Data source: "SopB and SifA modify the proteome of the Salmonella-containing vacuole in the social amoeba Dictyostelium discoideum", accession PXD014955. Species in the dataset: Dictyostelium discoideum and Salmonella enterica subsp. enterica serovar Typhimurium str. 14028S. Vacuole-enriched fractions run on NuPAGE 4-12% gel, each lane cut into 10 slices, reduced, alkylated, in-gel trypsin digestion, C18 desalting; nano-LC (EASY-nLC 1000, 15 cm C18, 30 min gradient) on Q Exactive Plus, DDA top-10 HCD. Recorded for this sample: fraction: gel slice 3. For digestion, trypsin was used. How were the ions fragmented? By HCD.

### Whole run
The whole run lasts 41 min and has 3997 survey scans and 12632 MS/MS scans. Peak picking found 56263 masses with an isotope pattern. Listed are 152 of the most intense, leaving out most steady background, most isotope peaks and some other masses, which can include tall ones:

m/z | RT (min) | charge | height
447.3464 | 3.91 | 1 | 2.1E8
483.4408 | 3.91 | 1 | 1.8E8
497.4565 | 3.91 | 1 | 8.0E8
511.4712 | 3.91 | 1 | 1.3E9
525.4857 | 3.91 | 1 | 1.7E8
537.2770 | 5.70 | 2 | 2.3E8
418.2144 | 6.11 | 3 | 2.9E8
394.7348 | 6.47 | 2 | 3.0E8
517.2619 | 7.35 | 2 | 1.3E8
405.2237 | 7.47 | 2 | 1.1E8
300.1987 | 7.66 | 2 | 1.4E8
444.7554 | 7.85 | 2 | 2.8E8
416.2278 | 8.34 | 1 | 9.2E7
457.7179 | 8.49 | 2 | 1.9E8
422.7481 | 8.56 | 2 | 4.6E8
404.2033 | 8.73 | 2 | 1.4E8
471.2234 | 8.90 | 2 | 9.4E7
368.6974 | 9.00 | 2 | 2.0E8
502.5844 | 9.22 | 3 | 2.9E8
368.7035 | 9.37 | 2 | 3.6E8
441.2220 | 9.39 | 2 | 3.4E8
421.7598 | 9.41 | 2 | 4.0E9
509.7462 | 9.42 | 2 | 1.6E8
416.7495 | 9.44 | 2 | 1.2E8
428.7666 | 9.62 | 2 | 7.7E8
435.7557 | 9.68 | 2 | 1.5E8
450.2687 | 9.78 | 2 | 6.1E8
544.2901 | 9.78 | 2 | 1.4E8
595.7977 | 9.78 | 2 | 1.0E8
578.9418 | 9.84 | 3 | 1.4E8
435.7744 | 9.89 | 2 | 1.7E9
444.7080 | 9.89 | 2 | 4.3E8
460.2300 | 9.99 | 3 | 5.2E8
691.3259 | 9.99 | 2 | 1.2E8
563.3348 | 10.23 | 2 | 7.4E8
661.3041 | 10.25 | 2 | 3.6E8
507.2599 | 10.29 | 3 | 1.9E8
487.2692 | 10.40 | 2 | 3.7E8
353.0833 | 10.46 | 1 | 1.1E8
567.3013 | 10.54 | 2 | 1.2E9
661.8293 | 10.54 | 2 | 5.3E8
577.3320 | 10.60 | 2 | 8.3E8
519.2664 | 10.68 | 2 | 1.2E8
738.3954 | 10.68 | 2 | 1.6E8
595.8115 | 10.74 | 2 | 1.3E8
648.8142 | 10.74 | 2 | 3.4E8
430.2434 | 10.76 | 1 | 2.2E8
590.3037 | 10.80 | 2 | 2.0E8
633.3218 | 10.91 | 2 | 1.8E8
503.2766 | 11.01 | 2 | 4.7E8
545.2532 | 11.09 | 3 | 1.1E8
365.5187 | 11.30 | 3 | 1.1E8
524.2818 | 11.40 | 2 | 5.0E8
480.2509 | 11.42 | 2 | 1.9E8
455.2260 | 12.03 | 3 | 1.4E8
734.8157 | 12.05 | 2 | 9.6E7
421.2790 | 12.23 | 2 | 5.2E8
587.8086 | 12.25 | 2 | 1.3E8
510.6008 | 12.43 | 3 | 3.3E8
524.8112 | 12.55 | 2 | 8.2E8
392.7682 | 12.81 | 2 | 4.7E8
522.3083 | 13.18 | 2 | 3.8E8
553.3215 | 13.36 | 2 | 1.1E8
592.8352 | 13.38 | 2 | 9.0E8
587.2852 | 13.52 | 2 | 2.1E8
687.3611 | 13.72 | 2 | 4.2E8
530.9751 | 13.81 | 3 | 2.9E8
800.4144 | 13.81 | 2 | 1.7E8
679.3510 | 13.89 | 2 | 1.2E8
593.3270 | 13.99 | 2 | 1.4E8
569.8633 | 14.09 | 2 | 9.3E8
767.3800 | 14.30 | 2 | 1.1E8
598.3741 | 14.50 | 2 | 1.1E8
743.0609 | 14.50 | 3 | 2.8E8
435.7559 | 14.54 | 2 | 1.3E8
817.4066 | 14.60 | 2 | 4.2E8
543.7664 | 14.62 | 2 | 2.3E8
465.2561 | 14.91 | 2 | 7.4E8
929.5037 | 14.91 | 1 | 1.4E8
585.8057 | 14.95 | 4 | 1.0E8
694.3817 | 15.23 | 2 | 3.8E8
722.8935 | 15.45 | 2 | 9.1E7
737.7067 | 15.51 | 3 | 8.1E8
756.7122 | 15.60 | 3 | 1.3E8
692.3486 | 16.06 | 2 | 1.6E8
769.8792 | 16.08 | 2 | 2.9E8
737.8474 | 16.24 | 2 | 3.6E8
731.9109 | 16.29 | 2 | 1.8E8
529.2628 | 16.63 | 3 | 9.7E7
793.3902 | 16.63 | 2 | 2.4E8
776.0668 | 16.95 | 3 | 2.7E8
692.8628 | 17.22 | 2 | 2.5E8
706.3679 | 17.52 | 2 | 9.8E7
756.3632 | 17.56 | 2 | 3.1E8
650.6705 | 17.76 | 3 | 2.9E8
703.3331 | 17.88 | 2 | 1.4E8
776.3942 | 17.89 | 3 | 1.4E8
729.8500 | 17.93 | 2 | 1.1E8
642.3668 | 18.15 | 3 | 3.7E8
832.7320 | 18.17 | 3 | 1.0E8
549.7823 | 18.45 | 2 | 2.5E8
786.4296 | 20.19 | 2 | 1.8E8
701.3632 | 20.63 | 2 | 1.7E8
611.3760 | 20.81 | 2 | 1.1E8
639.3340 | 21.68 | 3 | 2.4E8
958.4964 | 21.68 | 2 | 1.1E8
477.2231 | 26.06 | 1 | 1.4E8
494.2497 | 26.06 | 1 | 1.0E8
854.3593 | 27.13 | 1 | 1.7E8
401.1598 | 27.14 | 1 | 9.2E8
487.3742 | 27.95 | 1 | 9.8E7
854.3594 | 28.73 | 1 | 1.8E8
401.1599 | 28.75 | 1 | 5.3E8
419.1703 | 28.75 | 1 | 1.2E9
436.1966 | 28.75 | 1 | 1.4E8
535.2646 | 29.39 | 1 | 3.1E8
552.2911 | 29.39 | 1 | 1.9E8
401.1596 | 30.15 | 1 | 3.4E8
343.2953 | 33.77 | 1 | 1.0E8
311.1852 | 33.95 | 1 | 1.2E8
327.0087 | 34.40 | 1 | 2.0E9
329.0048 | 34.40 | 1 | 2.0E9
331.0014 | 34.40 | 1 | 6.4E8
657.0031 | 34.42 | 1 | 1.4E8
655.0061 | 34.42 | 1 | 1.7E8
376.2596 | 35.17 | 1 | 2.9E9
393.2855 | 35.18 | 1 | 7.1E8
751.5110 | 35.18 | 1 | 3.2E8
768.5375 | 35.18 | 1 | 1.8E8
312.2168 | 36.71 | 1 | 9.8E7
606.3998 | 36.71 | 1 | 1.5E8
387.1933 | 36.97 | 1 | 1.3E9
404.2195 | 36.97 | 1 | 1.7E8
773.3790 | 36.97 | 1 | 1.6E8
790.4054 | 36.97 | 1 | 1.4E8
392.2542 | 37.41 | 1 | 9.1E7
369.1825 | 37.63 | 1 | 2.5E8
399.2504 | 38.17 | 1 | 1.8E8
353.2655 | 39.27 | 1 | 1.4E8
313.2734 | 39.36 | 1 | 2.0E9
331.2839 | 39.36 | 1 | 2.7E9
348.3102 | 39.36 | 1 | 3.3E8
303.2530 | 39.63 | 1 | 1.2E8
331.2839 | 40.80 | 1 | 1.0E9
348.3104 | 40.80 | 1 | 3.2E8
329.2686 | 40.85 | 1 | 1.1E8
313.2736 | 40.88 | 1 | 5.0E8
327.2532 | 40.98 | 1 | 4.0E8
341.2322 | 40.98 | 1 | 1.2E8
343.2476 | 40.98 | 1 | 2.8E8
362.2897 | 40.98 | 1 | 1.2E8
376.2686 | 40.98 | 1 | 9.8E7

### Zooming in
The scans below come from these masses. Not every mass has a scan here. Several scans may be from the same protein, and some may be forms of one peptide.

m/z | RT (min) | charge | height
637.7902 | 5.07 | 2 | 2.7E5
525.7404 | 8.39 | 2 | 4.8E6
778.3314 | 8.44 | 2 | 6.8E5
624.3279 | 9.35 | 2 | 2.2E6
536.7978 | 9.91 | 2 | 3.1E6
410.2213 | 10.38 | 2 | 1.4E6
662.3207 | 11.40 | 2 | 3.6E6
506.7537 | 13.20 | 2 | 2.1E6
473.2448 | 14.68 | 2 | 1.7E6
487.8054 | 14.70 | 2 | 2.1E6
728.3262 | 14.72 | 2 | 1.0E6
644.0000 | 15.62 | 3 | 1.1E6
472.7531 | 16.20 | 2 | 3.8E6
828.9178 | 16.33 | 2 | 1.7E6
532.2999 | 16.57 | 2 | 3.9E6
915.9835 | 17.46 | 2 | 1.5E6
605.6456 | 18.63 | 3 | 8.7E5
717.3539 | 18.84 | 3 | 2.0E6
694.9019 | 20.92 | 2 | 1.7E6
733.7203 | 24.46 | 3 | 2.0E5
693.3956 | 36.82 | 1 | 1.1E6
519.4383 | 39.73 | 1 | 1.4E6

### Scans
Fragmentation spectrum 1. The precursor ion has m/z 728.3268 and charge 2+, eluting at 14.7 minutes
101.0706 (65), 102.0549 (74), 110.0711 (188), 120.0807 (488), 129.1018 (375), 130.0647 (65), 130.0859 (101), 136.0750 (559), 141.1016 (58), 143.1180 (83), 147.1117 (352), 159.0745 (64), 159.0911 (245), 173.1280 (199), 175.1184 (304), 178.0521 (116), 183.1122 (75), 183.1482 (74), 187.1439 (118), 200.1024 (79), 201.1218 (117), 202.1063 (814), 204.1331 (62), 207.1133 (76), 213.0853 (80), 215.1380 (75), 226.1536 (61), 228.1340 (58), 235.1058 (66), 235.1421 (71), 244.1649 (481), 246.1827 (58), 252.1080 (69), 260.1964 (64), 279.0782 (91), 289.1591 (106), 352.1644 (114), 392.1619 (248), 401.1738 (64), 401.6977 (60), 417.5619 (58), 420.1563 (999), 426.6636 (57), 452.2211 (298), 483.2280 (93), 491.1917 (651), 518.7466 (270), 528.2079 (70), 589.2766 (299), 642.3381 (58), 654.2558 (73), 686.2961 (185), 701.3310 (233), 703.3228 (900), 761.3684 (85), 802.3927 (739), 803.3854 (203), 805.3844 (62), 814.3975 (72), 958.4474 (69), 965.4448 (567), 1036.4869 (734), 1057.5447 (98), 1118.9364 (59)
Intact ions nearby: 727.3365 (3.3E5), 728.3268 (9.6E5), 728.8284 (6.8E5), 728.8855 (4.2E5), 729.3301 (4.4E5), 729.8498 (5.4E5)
Rank 1: C[Pyro-carbamidomethyl]YIAYVNHYNR, favoured, 70%
Fragment assignments: y1 = 175.12, y2 = 289.16, y3 = 452.22, y4 = 589.28, y5 = 703.32, y5^2 = 352.16, y6 = 802.39, y6^2 = 401.70, y7 = 965.44, y7^2 = 483.23, y8 = 1036.49, y8^2 = 518.75, b3 = 420.16, b4 = 491.19, b5 = 654.26, y5-17 = 686.30, a2 = 279.08, a3 = 392.16, internal AY-28 = 207.11, internal AY = 235.11, internal NH = 252.11, immonium H = 110.07, immonium Y = 136.08

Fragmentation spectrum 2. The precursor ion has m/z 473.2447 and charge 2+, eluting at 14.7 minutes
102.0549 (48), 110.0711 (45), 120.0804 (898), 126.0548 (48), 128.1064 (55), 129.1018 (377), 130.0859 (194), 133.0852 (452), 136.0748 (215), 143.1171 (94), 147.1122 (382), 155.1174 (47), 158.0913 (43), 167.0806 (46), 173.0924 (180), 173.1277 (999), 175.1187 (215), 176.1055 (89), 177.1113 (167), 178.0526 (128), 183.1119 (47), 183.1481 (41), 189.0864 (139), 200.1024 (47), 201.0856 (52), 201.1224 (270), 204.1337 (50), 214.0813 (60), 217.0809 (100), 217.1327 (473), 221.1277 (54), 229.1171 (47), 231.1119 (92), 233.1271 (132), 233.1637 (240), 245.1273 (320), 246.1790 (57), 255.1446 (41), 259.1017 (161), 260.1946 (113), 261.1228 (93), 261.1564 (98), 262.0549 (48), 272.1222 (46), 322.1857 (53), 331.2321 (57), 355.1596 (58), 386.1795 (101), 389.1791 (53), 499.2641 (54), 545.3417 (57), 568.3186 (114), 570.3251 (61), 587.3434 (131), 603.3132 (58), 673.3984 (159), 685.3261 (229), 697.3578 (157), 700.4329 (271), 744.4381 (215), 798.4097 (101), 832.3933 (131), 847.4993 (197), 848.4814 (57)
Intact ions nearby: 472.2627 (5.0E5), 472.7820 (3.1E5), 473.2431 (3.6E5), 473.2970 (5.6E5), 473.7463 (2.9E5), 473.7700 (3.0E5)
Rank 1: LFAEYFR, probable, 85%
Fragment assignments: y1 = 175.12, y2 = 322.19, y5 = 685.33, y6 = 832.39, b2 = 261.16, y1-17 = 158.09, a2 = 233.16, immonium E = 102.05, immonium F = 120.08, immonium Y = 136.07

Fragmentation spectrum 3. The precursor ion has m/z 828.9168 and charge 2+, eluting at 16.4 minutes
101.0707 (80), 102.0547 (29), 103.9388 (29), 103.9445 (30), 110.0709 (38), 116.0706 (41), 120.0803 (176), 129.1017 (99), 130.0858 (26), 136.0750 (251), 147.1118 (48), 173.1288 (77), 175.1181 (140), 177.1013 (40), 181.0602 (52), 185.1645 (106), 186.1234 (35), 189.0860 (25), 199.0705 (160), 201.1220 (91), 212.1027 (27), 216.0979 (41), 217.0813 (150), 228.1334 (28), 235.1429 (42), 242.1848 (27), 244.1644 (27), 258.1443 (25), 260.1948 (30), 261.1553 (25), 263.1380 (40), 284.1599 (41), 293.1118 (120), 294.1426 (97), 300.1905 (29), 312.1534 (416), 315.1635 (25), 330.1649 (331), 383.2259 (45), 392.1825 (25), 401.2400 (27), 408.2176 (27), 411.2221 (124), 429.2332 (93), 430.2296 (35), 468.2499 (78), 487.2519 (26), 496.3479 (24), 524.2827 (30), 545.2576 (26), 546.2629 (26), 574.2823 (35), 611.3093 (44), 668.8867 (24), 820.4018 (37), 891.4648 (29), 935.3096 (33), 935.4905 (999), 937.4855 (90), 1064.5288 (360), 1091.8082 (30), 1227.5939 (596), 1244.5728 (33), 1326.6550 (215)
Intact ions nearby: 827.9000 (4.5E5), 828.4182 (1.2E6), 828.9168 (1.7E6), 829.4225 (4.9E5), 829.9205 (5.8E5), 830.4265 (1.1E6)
Rank 1: ESIVYEPNLSTTFR via the M+1 peak, secure, 99%
Fragment assignments: y1 = 175.12, y4 = 524.28, y5 = 611.31, y8 = 935.49, y8^2 = 468.25, y9 = 1064.53, y10 = 1227.59, y11 = 1326.66, b2 = 217.08, b3 = 330.16, b4 = 429.23, b2-18 = 199.07, b3-18 = 312.15, b4-18 = 411.22, b5-18 = 574.28, a1 = 102.05, a2 = 189.09, a4 = 401.24, internal SI-28 = 173.13, internal SI = 201.12, internal PN = 212.10, internal NL = 228.13, internal VY-28 = 235.14, internal VY = 263.14, internal YE = 293.11, internal SIV = 300.19, internal NLS = 315.16, internal VYE = 392.18, immonium F = 120.08, immonium Y = 136.08

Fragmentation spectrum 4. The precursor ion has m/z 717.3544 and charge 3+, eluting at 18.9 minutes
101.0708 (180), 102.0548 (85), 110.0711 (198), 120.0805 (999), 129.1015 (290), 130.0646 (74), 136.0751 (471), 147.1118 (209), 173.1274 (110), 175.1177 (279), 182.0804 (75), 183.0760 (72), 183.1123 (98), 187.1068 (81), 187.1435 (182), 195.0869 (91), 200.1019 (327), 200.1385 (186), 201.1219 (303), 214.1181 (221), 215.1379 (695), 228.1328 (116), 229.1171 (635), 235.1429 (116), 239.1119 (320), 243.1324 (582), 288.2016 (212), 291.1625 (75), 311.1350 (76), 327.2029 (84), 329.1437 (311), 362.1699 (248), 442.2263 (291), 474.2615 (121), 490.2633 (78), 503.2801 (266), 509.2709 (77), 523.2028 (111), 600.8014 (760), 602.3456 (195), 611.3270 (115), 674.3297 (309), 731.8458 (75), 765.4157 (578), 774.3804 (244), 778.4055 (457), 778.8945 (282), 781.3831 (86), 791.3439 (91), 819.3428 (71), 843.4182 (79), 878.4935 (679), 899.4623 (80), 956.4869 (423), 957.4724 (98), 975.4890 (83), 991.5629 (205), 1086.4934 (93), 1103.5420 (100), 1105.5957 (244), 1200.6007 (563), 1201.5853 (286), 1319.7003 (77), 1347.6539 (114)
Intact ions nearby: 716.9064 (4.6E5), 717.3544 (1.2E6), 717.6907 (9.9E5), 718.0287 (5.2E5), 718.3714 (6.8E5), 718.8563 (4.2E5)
Rank 1: LEAQFVDFPESLYHGELR, secure, 99%
Fragment assignments: y1 = 175.12, y2 = 288.20, y4 = 474.26, y5 = 611.33, y6 = 774.38, y9 = 1103.54, y10 = 1200.60, y10^2 = 600.80, y11 = 1347.65, y11^2 = 674.33, y12^2 = 731.85, y13^2 = 781.38, b2 = 243.13, b4 = 442.23, y8-18 = 956.49, y8-17 = 957.47, y9-17 = 1086.49, a2 = 215.14, internal SL-28 = 173.13, internal SL-18 = 183.11, internal HG = 195.09, internal AQ = 200.10, internal SL = 201.12, internal EAQ-18 = 311.14, internal EAQ = 329.14, internal FVD = 362.17, immonium Q = 101.07, immonium E = 102.05, immonium H = 110.07, immonium F = 120.08, immonium Y = 136.08

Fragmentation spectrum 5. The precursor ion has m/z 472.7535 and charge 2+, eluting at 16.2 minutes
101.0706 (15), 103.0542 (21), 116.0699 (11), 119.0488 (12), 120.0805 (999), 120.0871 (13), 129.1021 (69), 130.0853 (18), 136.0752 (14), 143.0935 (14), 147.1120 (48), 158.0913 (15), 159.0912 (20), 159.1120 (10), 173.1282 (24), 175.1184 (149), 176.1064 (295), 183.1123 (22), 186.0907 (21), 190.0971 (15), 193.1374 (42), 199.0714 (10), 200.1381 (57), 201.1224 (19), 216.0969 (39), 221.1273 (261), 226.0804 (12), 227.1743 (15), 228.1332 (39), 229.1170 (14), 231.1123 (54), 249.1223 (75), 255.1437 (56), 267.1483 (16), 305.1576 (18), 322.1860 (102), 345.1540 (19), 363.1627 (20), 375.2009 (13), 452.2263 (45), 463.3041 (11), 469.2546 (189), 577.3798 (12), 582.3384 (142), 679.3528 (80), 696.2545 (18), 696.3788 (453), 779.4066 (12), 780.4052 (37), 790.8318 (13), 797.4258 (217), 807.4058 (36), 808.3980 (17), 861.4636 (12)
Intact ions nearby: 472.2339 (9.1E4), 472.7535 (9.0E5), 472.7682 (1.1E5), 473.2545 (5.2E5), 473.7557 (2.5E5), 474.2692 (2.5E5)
Rank 1: FTNLFFR, secure, 99%
Fragment assignments: y1 = 175.12, y2 = 322.19, y3 = 469.25, y4 = 582.34, y5 = 696.38, y6 = 797.43, b2 = 249.12, b3 = 363.16, y1-17 = 158.09, y2-17 = 305.16, y3-17 = 452.23, y5-17 = 679.35, y6-17 = 780.41, b2-18 = 231.11, b3-18 = 345.15, a2 = 221.13, internal NL-28 = 200.14, internal TN = 216.10, internal NL = 228.13, internal NLF = 375.20, immonium F = 120.08

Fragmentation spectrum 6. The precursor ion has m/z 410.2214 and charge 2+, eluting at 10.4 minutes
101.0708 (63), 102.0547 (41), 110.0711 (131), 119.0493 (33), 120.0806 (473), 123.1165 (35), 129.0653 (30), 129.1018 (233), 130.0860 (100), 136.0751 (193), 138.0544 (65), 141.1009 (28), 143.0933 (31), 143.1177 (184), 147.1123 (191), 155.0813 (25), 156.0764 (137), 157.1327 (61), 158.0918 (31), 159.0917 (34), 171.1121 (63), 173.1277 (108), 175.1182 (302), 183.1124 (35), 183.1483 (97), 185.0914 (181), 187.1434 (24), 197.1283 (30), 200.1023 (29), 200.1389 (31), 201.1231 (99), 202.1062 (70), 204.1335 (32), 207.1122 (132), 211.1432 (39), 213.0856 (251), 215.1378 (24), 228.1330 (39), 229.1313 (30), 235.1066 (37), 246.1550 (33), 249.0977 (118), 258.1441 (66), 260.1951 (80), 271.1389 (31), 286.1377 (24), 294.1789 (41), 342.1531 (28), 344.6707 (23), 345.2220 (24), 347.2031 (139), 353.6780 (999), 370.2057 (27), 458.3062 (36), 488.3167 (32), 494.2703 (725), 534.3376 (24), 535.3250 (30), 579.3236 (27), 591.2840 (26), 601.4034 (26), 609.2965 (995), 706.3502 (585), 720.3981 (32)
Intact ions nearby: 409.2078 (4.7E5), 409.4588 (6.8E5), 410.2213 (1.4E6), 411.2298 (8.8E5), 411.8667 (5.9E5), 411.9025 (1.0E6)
Rank 1: LPDFTAR, secure, 99%
Fragment assignments: y1 = 175.12, y2 = 246.16, y3 = 347.20, y4 = 494.27, y5 = 609.30, y6 = 706.35, y6^2 = 353.68, b2 = 211.14, y1-17 = 158.09, y2-17 = 229.13, y5-18 = 591.28, y6-18^2 = 344.67, a2 = 183.15, internal PD-28 = 185.09, internal PD = 213.09, immonium F = 120.08

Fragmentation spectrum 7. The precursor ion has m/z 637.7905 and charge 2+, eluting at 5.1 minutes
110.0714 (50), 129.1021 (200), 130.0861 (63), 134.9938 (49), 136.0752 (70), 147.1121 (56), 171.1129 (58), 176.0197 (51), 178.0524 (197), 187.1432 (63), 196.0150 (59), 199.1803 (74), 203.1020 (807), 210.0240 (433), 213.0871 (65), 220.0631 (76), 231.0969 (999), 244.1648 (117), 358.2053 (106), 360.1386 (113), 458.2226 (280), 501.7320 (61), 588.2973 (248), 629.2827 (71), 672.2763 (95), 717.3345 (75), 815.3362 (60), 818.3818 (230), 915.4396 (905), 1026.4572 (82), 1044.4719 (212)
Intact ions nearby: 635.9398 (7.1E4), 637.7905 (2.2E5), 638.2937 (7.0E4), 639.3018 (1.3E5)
Rank 1: TEEPTETENPK, secure, 99%
Fragment assignments: y1 = 147.11, y2 = 244.16, y3 = 358.21, y5 = 588.30, y6 = 717.33, y7 = 818.38, y8 = 915.44, y8^2 = 458.22, y9 = 1044.47, b2 = 231.10, b3 = 360.14, y1-18 = 129.10, y1-17 = 130.09, y9-18 = 1026.46, b2-18 = 213.09, a2 = 203.10, precursor-17^2 = 629.28, internal PTETEN = 672.28

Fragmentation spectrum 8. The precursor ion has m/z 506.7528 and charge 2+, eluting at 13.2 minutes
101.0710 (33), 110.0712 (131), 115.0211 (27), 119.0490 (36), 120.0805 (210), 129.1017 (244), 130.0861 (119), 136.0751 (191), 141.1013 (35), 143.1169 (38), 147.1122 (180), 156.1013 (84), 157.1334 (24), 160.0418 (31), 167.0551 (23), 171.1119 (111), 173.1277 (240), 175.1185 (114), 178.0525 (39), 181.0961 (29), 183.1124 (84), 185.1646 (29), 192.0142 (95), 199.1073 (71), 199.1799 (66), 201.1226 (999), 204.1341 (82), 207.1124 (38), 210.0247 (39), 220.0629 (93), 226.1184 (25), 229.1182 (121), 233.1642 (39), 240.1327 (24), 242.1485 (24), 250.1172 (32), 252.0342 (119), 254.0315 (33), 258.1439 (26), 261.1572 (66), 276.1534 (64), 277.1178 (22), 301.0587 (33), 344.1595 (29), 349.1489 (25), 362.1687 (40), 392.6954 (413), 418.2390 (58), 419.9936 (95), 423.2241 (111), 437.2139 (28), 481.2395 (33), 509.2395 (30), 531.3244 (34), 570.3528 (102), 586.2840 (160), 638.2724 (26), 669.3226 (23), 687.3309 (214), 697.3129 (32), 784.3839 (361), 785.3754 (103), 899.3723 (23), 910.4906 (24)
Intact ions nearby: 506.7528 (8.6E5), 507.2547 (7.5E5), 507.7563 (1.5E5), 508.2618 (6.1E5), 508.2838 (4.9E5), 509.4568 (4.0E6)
Rank 1: DIPTYFEK, probable, 95%
Fragment assignments: y1 = 147.11, y2 = 276.15, y3 = 423.22, y4 = 586.28, y5 = 687.33, y6 = 784.38, y6^2 = 392.70, b2 = 229.12, y1-18 = 129.10, y1-17 = 130.09, y2-18 = 258.14, y5-18 = 669.32, a2 = 201.12, internal PT-28 = 171.11, internal PT-18 = 181.10, internal PT = 199.11, internal FE = 277.12, internal PTY-18 = 344.16, internal PTY = 362.17, internal PTYF = 509.24, immonium F = 120.08, immonium Y = 136.08

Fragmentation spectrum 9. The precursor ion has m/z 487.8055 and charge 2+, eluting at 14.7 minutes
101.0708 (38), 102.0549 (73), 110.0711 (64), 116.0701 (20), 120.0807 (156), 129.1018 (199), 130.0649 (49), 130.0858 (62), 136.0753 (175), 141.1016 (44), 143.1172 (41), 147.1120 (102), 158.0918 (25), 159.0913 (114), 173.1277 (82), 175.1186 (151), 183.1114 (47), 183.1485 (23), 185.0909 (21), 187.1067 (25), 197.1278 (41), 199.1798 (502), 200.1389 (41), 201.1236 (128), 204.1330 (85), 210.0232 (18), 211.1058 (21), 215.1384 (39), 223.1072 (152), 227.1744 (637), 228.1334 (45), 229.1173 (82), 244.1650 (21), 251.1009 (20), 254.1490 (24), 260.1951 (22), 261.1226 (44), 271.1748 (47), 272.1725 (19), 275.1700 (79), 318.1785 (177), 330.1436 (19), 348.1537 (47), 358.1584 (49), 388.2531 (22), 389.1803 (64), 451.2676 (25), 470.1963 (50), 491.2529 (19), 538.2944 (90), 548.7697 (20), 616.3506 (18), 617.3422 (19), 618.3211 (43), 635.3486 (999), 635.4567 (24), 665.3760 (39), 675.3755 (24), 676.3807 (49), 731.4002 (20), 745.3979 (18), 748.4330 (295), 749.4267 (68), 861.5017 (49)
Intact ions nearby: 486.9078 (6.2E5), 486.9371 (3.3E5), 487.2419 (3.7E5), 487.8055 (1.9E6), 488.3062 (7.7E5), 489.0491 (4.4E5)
Rank 1: ILIPSYIR, secure, 98%
Fragment assignments: y1 = 175.12, y3 = 451.27, y4 = 538.29, y5 = 635.35, y5^2 = 318.18, y6 = 748.43, b2 = 227.17, y1-17 = 158.09, y2-17 = 271.17, y5-18 = 617.34, y5-17 = 618.32, y6-17 = 731.40, a2 = 199.18, internal PS = 185.09, internal SY-28 = 223.11, internal SY = 251.10, internal PSY-18 = 330.14, internal PSY = 348.15, immonium Y = 136.08

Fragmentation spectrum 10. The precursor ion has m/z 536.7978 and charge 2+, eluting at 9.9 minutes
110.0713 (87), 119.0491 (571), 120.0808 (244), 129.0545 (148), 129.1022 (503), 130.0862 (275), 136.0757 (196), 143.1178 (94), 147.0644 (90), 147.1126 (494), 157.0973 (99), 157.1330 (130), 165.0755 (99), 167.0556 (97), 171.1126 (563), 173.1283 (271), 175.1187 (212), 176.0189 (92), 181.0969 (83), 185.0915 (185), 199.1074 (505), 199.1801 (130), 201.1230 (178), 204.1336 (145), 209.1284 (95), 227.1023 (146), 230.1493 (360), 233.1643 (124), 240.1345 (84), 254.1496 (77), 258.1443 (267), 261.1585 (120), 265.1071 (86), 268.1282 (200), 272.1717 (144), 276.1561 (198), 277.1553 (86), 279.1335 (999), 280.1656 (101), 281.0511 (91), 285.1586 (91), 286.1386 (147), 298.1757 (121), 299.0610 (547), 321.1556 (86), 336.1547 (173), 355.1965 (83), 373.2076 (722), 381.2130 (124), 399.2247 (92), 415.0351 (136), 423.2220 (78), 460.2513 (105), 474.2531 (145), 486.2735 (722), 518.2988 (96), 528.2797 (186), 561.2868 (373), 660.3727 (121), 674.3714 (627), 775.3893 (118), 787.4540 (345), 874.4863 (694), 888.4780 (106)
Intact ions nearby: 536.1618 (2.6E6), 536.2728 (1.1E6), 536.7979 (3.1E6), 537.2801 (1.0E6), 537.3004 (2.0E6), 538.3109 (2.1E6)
Rank 1: TPSLLSTPEK, secure, 99%
Fragment assignments: y1 = 147.11, y2 = 276.16, y3 = 373.21, y4 = 474.25, y5 = 561.29, y6 = 674.37, y7 = 787.45, y8 = 874.49, y9^2 = 486.27, b2 = 199.11, b3 = 286.14, b4 = 399.22, y1-18 = 129.10, y1-17 = 130.09, y3-18 = 355.20, b2-18 = 181.10, b3-18 = 268.13, b4-18 = 381.21, a2 = 171.11, a3 = 258.14, precursor-17^2 = 528.28, internal PS-28 = 157.10, internal SL-28 = 173.13, internal PS = 185.09, internal SL = 201.12, internal PE = 227.10, internal PSL-18 = 280.17, internal PSL = 298.18

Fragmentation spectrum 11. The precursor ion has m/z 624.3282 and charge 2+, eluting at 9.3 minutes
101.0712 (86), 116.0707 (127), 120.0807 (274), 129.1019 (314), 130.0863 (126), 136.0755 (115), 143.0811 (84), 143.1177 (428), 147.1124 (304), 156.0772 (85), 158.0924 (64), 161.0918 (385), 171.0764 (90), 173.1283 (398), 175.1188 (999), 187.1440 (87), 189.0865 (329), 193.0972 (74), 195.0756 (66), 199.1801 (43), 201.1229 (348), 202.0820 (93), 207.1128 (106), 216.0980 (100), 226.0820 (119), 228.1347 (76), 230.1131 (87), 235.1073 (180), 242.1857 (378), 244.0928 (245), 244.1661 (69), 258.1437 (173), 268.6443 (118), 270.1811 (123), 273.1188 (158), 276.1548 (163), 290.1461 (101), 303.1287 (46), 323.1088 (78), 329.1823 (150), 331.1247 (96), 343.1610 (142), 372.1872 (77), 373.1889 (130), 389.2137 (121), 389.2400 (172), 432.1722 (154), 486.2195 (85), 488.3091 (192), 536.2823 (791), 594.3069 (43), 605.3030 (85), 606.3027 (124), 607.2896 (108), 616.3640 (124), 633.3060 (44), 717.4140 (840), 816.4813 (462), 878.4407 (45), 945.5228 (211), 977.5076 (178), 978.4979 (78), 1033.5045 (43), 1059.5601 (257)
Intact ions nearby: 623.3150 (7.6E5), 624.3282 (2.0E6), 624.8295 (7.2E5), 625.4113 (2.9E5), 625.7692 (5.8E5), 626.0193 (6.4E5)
Rank 1: TSNEVTQVIEK, secure, 99%
Fragment assignments: y1 = 147.11, y2 = 276.15, y3 = 389.24, y4 = 488.31, y5 = 616.36, y6 = 717.41, y7 = 816.48, y8 = 945.52, y9 = 1059.56, b2 = 189.09, b3 = 303.13, b4 = 432.17, y1-18 = 129.10, y1-17 = 130.09, y2-18 = 258.14, b2-18 = 171.08, a2 = 161.09, internal VTQ = 329.18, internal SNE = 331.12, internal NEV = 343.16, immonium Q = 101.07

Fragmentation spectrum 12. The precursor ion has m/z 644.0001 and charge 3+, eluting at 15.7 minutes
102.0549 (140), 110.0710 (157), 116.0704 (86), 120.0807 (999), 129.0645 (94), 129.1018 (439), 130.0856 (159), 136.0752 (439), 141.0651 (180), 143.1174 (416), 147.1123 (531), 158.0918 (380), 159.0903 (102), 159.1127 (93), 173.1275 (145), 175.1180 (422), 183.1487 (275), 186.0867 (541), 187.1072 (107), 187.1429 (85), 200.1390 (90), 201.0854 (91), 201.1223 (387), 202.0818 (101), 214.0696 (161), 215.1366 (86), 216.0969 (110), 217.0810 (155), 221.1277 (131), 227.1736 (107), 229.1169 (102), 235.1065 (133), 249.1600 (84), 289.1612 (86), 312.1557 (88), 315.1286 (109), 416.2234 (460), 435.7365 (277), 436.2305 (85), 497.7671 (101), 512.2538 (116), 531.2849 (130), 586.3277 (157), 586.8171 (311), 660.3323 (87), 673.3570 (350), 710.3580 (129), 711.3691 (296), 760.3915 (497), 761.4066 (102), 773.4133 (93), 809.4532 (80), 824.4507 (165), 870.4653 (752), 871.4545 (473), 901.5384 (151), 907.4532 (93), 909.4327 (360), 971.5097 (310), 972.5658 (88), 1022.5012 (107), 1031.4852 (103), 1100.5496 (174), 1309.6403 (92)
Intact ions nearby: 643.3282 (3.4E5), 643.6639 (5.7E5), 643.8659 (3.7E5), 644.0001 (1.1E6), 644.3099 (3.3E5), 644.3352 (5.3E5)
Rank 1: DTIIHSQNIFSSGLPGSR via the M+1 peak, probable, 90%
Fragment assignments: y1 = 175.12, y4 = 416.22, y6 = 586.33, y7 = 673.36, y8 = 760.39, y9 = 907.45, b2 = 217.08, b8 = 909.43, y1-17 = 158.09, b3-18 = 312.16, immonium H = 110.07, immonium F = 120.08

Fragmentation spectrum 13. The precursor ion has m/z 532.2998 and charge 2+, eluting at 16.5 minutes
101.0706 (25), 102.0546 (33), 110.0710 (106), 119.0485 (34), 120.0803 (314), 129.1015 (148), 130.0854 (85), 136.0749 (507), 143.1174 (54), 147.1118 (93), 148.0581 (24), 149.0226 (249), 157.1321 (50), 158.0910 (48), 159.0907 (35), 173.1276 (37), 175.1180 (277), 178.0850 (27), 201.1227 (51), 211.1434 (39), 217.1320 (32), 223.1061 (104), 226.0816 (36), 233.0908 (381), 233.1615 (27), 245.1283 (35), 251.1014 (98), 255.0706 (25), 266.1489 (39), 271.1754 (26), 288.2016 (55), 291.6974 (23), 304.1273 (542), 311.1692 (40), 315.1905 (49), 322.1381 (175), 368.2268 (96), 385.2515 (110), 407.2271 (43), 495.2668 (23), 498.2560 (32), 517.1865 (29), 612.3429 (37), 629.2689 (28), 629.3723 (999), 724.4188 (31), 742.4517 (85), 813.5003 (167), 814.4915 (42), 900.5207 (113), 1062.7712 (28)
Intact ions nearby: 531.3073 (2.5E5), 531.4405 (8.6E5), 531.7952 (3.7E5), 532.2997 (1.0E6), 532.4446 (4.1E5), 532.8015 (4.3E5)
Rank 1: YSALPFPLR, secure, 99%
Fragment assignments: y1 = 175.12, y2 = 288.20, y3 = 385.25, y5 = 629.37, y5^2 = 315.19, y6 = 742.45, y7 = 813.50, y8 = 900.52, b2 = 251.10, b3 = 322.14, y1-17 = 158.09, y2-17 = 271.18, y3-17 = 368.23, y5-17 = 612.34, b2-18 = 233.09, b3-18 = 304.13, a2 = 223.11, internal LP = 211.14, internal PF-28 = 217.13, internal PF = 245.13, immonium F = 120.08, immonium Y = 136.07

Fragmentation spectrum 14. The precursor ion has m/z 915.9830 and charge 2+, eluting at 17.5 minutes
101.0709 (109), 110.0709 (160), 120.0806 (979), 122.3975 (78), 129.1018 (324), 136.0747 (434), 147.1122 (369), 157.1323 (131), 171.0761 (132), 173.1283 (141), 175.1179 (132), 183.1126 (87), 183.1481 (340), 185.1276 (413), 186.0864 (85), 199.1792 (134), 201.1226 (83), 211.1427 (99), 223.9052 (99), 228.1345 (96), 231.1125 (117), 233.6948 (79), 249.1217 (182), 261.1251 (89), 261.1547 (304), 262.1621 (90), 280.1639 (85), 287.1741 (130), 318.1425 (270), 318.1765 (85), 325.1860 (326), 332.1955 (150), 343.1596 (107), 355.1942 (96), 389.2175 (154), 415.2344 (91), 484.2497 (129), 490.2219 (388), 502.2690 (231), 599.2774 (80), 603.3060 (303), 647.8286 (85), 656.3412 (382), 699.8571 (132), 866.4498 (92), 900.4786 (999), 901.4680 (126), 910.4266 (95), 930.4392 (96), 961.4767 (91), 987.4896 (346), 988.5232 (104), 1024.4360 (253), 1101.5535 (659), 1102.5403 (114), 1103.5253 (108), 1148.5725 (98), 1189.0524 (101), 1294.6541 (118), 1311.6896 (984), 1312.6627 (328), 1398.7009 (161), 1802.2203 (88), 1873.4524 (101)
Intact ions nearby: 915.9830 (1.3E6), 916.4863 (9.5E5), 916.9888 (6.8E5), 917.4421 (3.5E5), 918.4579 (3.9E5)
Rank 1: LAFTSPINSPSLLNDNK, secure, 99%
Fragment assignments: y1 = 147.11, y2 = 261.15, y4 = 490.22, y5 = 603.31, y8 = 900.48, y10 = 1101.55, y12 = 1311.69, y12^2 = 656.34, y13 = 1398.70, y13^2 = 699.86, b2 = 185.13, b3 = 332.20, y1-18 = 129.10, y12-17 = 1294.65, y12-17^2 = 647.83, b4-18 = 415.23, b5-18 = 502.27, a2 = 157.13, internal SL-28 = 173.13, internal SL-18 = 183.11, internal PI-28 = 183.15, internal SL = 201.12, internal PI = 211.14, internal IN = 228.13, internal FT-18 = 231.11, internal FT = 249.12, internal PIN = 325.19, internal LND = 343.16, immonium F = 120.08

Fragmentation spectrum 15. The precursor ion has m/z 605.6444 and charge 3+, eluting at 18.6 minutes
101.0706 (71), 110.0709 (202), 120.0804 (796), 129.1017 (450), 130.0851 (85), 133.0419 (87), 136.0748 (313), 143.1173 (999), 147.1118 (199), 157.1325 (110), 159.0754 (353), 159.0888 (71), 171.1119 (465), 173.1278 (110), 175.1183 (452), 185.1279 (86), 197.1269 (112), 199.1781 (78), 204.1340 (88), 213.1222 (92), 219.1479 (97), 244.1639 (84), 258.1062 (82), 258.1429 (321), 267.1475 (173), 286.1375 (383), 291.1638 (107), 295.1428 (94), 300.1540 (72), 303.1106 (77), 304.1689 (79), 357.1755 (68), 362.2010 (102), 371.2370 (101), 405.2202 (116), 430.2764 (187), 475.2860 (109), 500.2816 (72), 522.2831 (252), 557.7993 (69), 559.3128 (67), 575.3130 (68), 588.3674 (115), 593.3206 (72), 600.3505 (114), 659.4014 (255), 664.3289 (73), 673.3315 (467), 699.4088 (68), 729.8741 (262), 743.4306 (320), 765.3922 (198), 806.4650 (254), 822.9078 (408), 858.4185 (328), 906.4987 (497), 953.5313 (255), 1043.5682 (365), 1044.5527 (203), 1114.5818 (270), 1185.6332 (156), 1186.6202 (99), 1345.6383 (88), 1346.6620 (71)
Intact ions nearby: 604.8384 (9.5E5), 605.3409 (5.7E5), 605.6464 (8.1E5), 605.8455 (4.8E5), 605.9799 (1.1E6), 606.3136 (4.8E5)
Rank 1: VADAIC[Carbamidomethyl]AAHYALEAALR, secure, 99%
Fragment assignments: y1 = 175.12, y4 = 430.28, y5 = 559.31, y7 = 743.43, y8 = 906.50, y9 = 1043.57, y9^2 = 522.28, y10 = 1114.58, y10^2 = 557.80, y11 = 1185.63, y11^2 = 593.32, y12 = 1345.64, y12^2 = 673.33, y13^2 = 729.87, y14^2 = 765.39, y15^2 = 822.91, y16^2 = 858.42, b2 = 171.11, b3 = 286.14, b4 = 357.18, y12-18^2 = 664.33, a2 = 143.12, a3 = 258.14, internal AI-28 = 157.13, internal AI = 185.13, internal ADA = 258.11, internal DAI = 300.15, internal C[Carbamidomethyl]AA = 303.11, immonium H = 110.07, immonium C(cam) = 133.04, immonium Y = 136.07

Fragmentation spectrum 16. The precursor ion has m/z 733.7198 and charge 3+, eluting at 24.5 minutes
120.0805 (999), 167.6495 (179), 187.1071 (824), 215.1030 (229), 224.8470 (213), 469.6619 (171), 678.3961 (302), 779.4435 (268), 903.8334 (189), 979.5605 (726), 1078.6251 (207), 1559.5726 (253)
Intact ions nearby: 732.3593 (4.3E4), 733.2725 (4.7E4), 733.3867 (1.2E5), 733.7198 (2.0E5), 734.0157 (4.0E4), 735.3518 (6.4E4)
Rank 1: DVFTSDIDNLVSLTPIGHVR via the M+1 peak, probable, 90%
Fragment assignments: y6 = 678.40, y7 = 779.44, y9 = 979.56, y10 = 1078.63, b2 = 215.10, a2 = 187.11, immonium F = 120.08

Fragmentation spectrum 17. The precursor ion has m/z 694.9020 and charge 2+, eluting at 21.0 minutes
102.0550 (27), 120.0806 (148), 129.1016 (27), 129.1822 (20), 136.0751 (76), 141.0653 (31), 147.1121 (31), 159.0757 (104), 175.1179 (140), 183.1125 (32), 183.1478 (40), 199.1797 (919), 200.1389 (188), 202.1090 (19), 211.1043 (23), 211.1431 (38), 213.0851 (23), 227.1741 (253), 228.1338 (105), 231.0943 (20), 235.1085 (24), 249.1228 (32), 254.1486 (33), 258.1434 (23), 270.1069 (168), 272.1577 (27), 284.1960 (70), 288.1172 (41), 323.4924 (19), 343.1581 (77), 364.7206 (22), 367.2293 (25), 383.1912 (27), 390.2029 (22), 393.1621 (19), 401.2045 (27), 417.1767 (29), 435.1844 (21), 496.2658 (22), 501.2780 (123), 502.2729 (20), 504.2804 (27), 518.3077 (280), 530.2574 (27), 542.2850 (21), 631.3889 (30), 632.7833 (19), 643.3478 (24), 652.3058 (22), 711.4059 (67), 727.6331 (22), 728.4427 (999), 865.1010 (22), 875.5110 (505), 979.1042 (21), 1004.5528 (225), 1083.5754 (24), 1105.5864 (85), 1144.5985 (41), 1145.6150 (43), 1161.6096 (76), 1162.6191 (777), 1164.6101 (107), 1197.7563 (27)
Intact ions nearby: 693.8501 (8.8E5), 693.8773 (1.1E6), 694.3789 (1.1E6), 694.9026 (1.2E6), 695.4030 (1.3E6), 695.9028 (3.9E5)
Rank 1: LIGTEFPLPFVR, secure, 99%
Fragment assignments: y1 = 175.12, y4 = 518.31, y5 = 631.39, y6 = 728.44, y6^2 = 364.72, y7 = 875.51, y8 = 1004.55, y9 = 1105.59, y10 = 1162.62, b2 = 227.17, b3 = 284.20, y4-17 = 501.28, y6-17 = 711.41, y10-18 = 1144.60, b4-18 = 367.23, b6-18 = 643.35, a2 = 199.18, internal GT-18 = 141.07, internal GT = 159.08, internal PL-28 = 183.15, internal PL = 211.14, internal TE-18 = 213.09, internal TE = 231.09, internal IGT-18 = 254.15, internal GTE-18 = 270.11, internal IGT = 272.16, internal GTE = 288.12, internal GTEF = 435.18, immonium E = 102.06, immonium F = 120.08

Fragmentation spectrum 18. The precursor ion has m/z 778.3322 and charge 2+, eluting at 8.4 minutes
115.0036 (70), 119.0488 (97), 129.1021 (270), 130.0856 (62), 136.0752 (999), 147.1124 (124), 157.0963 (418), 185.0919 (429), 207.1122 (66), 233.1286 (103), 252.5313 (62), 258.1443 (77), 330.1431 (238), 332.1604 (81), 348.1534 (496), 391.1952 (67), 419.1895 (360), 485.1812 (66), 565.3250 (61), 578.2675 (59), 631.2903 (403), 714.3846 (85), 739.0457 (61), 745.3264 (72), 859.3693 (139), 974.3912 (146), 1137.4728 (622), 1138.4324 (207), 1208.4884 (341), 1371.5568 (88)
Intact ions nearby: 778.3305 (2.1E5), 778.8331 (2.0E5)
Rank 1: SPYAYDNNPEEEK, secure, 99%
Fragment assignments: y1 = 147.11, y5 = 631.29, y6 = 745.33, y7 = 859.37, y8 = 974.39, y9 = 1137.47, y10 = 1208.49, y11 = 1371.56, b2 = 185.09, b3 = 348.15, b4 = 419.19, y1-18 = 129.10, y1-17 = 130.09, y2-18 = 258.14, b3-18 = 330.14, a2 = 157.10, a4 = 391.20, internal PYA = 332.16, internal PEEE = 485.18, immonium Y = 136.08

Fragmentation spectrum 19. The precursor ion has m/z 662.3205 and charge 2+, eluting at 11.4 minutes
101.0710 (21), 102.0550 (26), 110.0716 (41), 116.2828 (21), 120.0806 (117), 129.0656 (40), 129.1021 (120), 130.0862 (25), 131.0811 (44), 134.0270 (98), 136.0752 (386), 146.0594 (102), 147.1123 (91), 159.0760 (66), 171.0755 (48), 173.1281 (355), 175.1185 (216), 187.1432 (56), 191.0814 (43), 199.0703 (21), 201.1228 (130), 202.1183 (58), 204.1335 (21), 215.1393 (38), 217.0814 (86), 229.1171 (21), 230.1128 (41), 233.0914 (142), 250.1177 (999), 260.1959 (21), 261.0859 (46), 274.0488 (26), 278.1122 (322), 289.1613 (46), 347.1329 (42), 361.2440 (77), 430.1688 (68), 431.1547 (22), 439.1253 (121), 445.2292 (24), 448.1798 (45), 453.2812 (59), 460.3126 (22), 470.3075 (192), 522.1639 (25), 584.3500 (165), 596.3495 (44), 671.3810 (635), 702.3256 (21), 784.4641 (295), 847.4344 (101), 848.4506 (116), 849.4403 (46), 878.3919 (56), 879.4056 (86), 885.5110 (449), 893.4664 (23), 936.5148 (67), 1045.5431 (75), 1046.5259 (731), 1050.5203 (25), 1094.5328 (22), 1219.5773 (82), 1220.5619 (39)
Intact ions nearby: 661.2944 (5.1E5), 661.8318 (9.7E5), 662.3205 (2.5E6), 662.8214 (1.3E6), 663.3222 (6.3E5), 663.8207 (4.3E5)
Rank 1: not identified

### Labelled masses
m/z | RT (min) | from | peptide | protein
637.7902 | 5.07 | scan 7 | TEEPTETENPK | Trafficking protein particle complex subunit 8 (Q54CV2)
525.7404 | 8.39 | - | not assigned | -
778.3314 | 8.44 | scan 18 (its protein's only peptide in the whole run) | SPYAYDNNPEEEK | dcd2A (rests on one peptide)
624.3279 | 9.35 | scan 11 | TSNEVTQVIEK | prlA
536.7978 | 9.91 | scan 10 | TPSLLSTPEK | gxcCC
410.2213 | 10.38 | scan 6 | LPDFTAR | docB
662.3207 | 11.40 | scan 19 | not assigned | -
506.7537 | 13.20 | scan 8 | DIPTYFEK | Trafficking protein particle complex subunit 8 (Q54CV2)
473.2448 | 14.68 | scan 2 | LFAEYFR | docB
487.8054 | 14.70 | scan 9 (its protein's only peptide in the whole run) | ILIPSYIR | DDB_G0281809 (rests on one peptide)
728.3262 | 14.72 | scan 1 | C[Pyro-carbamidomethyl]YIAYVNHYNR (uncertain) | gxcCC, if the peptide is right
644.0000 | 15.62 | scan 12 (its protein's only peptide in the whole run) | DTIIHSQNIFSSGLPGSR via the M+1 peak | DDB_G0281809 (rests on one peptide)
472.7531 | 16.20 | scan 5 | FTNLFFR | Trafficking protein particle complex subunit 8 (Q54CV2)
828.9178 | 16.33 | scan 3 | ESIVYEPNLSTTFR via the M+1 peak | Trafficking protein particle complex subunit 8 (Q54CV2)
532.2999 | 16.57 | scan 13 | YSALPFPLR | prlA
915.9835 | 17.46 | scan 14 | LAFTSPINSPSLLNDNK | gxcCC
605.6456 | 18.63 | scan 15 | VADAIC[Carbamidomethyl]AAHYALEAALR | prlA
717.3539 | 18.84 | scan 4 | LEAQFVDFPESLYHGELR | Trafficking protein particle complex subunit 8 (Q54CV2)
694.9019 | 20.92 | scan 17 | LIGTEFPLPFVR | prlA
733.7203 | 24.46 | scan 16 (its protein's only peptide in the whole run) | DVFTSDIDNLVSLTPIGHVR via the M+1 peak | Uncharacterized protein (Q54C68) (rests on one peptide)
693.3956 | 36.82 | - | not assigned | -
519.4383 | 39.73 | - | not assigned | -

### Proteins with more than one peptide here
- Scans 2 and 6: 2 peptides of DOCK family protein (docB, Q55BQ8). These scans cover residues 1888-1894 and 1921-1927 of its 2176 residues.
- Scans 3, 4, 5, 7 and 8: 5 peptides of Trafficking protein particle complex subunit 8 (DDB_G0292682, Q54CV2). These scans cover residues 247-254, 284-294, 756-769, 777-794 and 971-977 of its 1283 residues.
- Scans 9 and 12: 2 peptides of Rap-GAP domain-containing protein DDB_G0281809 (DDB_G0281809, Q54TK4). These scans cover residues 608-633 of its 1619 residues.
- Scans 10 and 14: 2 peptides of RhoGEF domain-containing protein (gxcCC, Q54XA7). These scans cover residues 450-476 of its 1145 residues. Scan 1 may belong here too.
- Scans 11, 13, 15 and 17: 4 peptides of Proliferation-associated protein A (prlA, Q1ZXG4). These scans cover residues 145-161, 168-178, 277-285 and 336-347 of its 385 residues.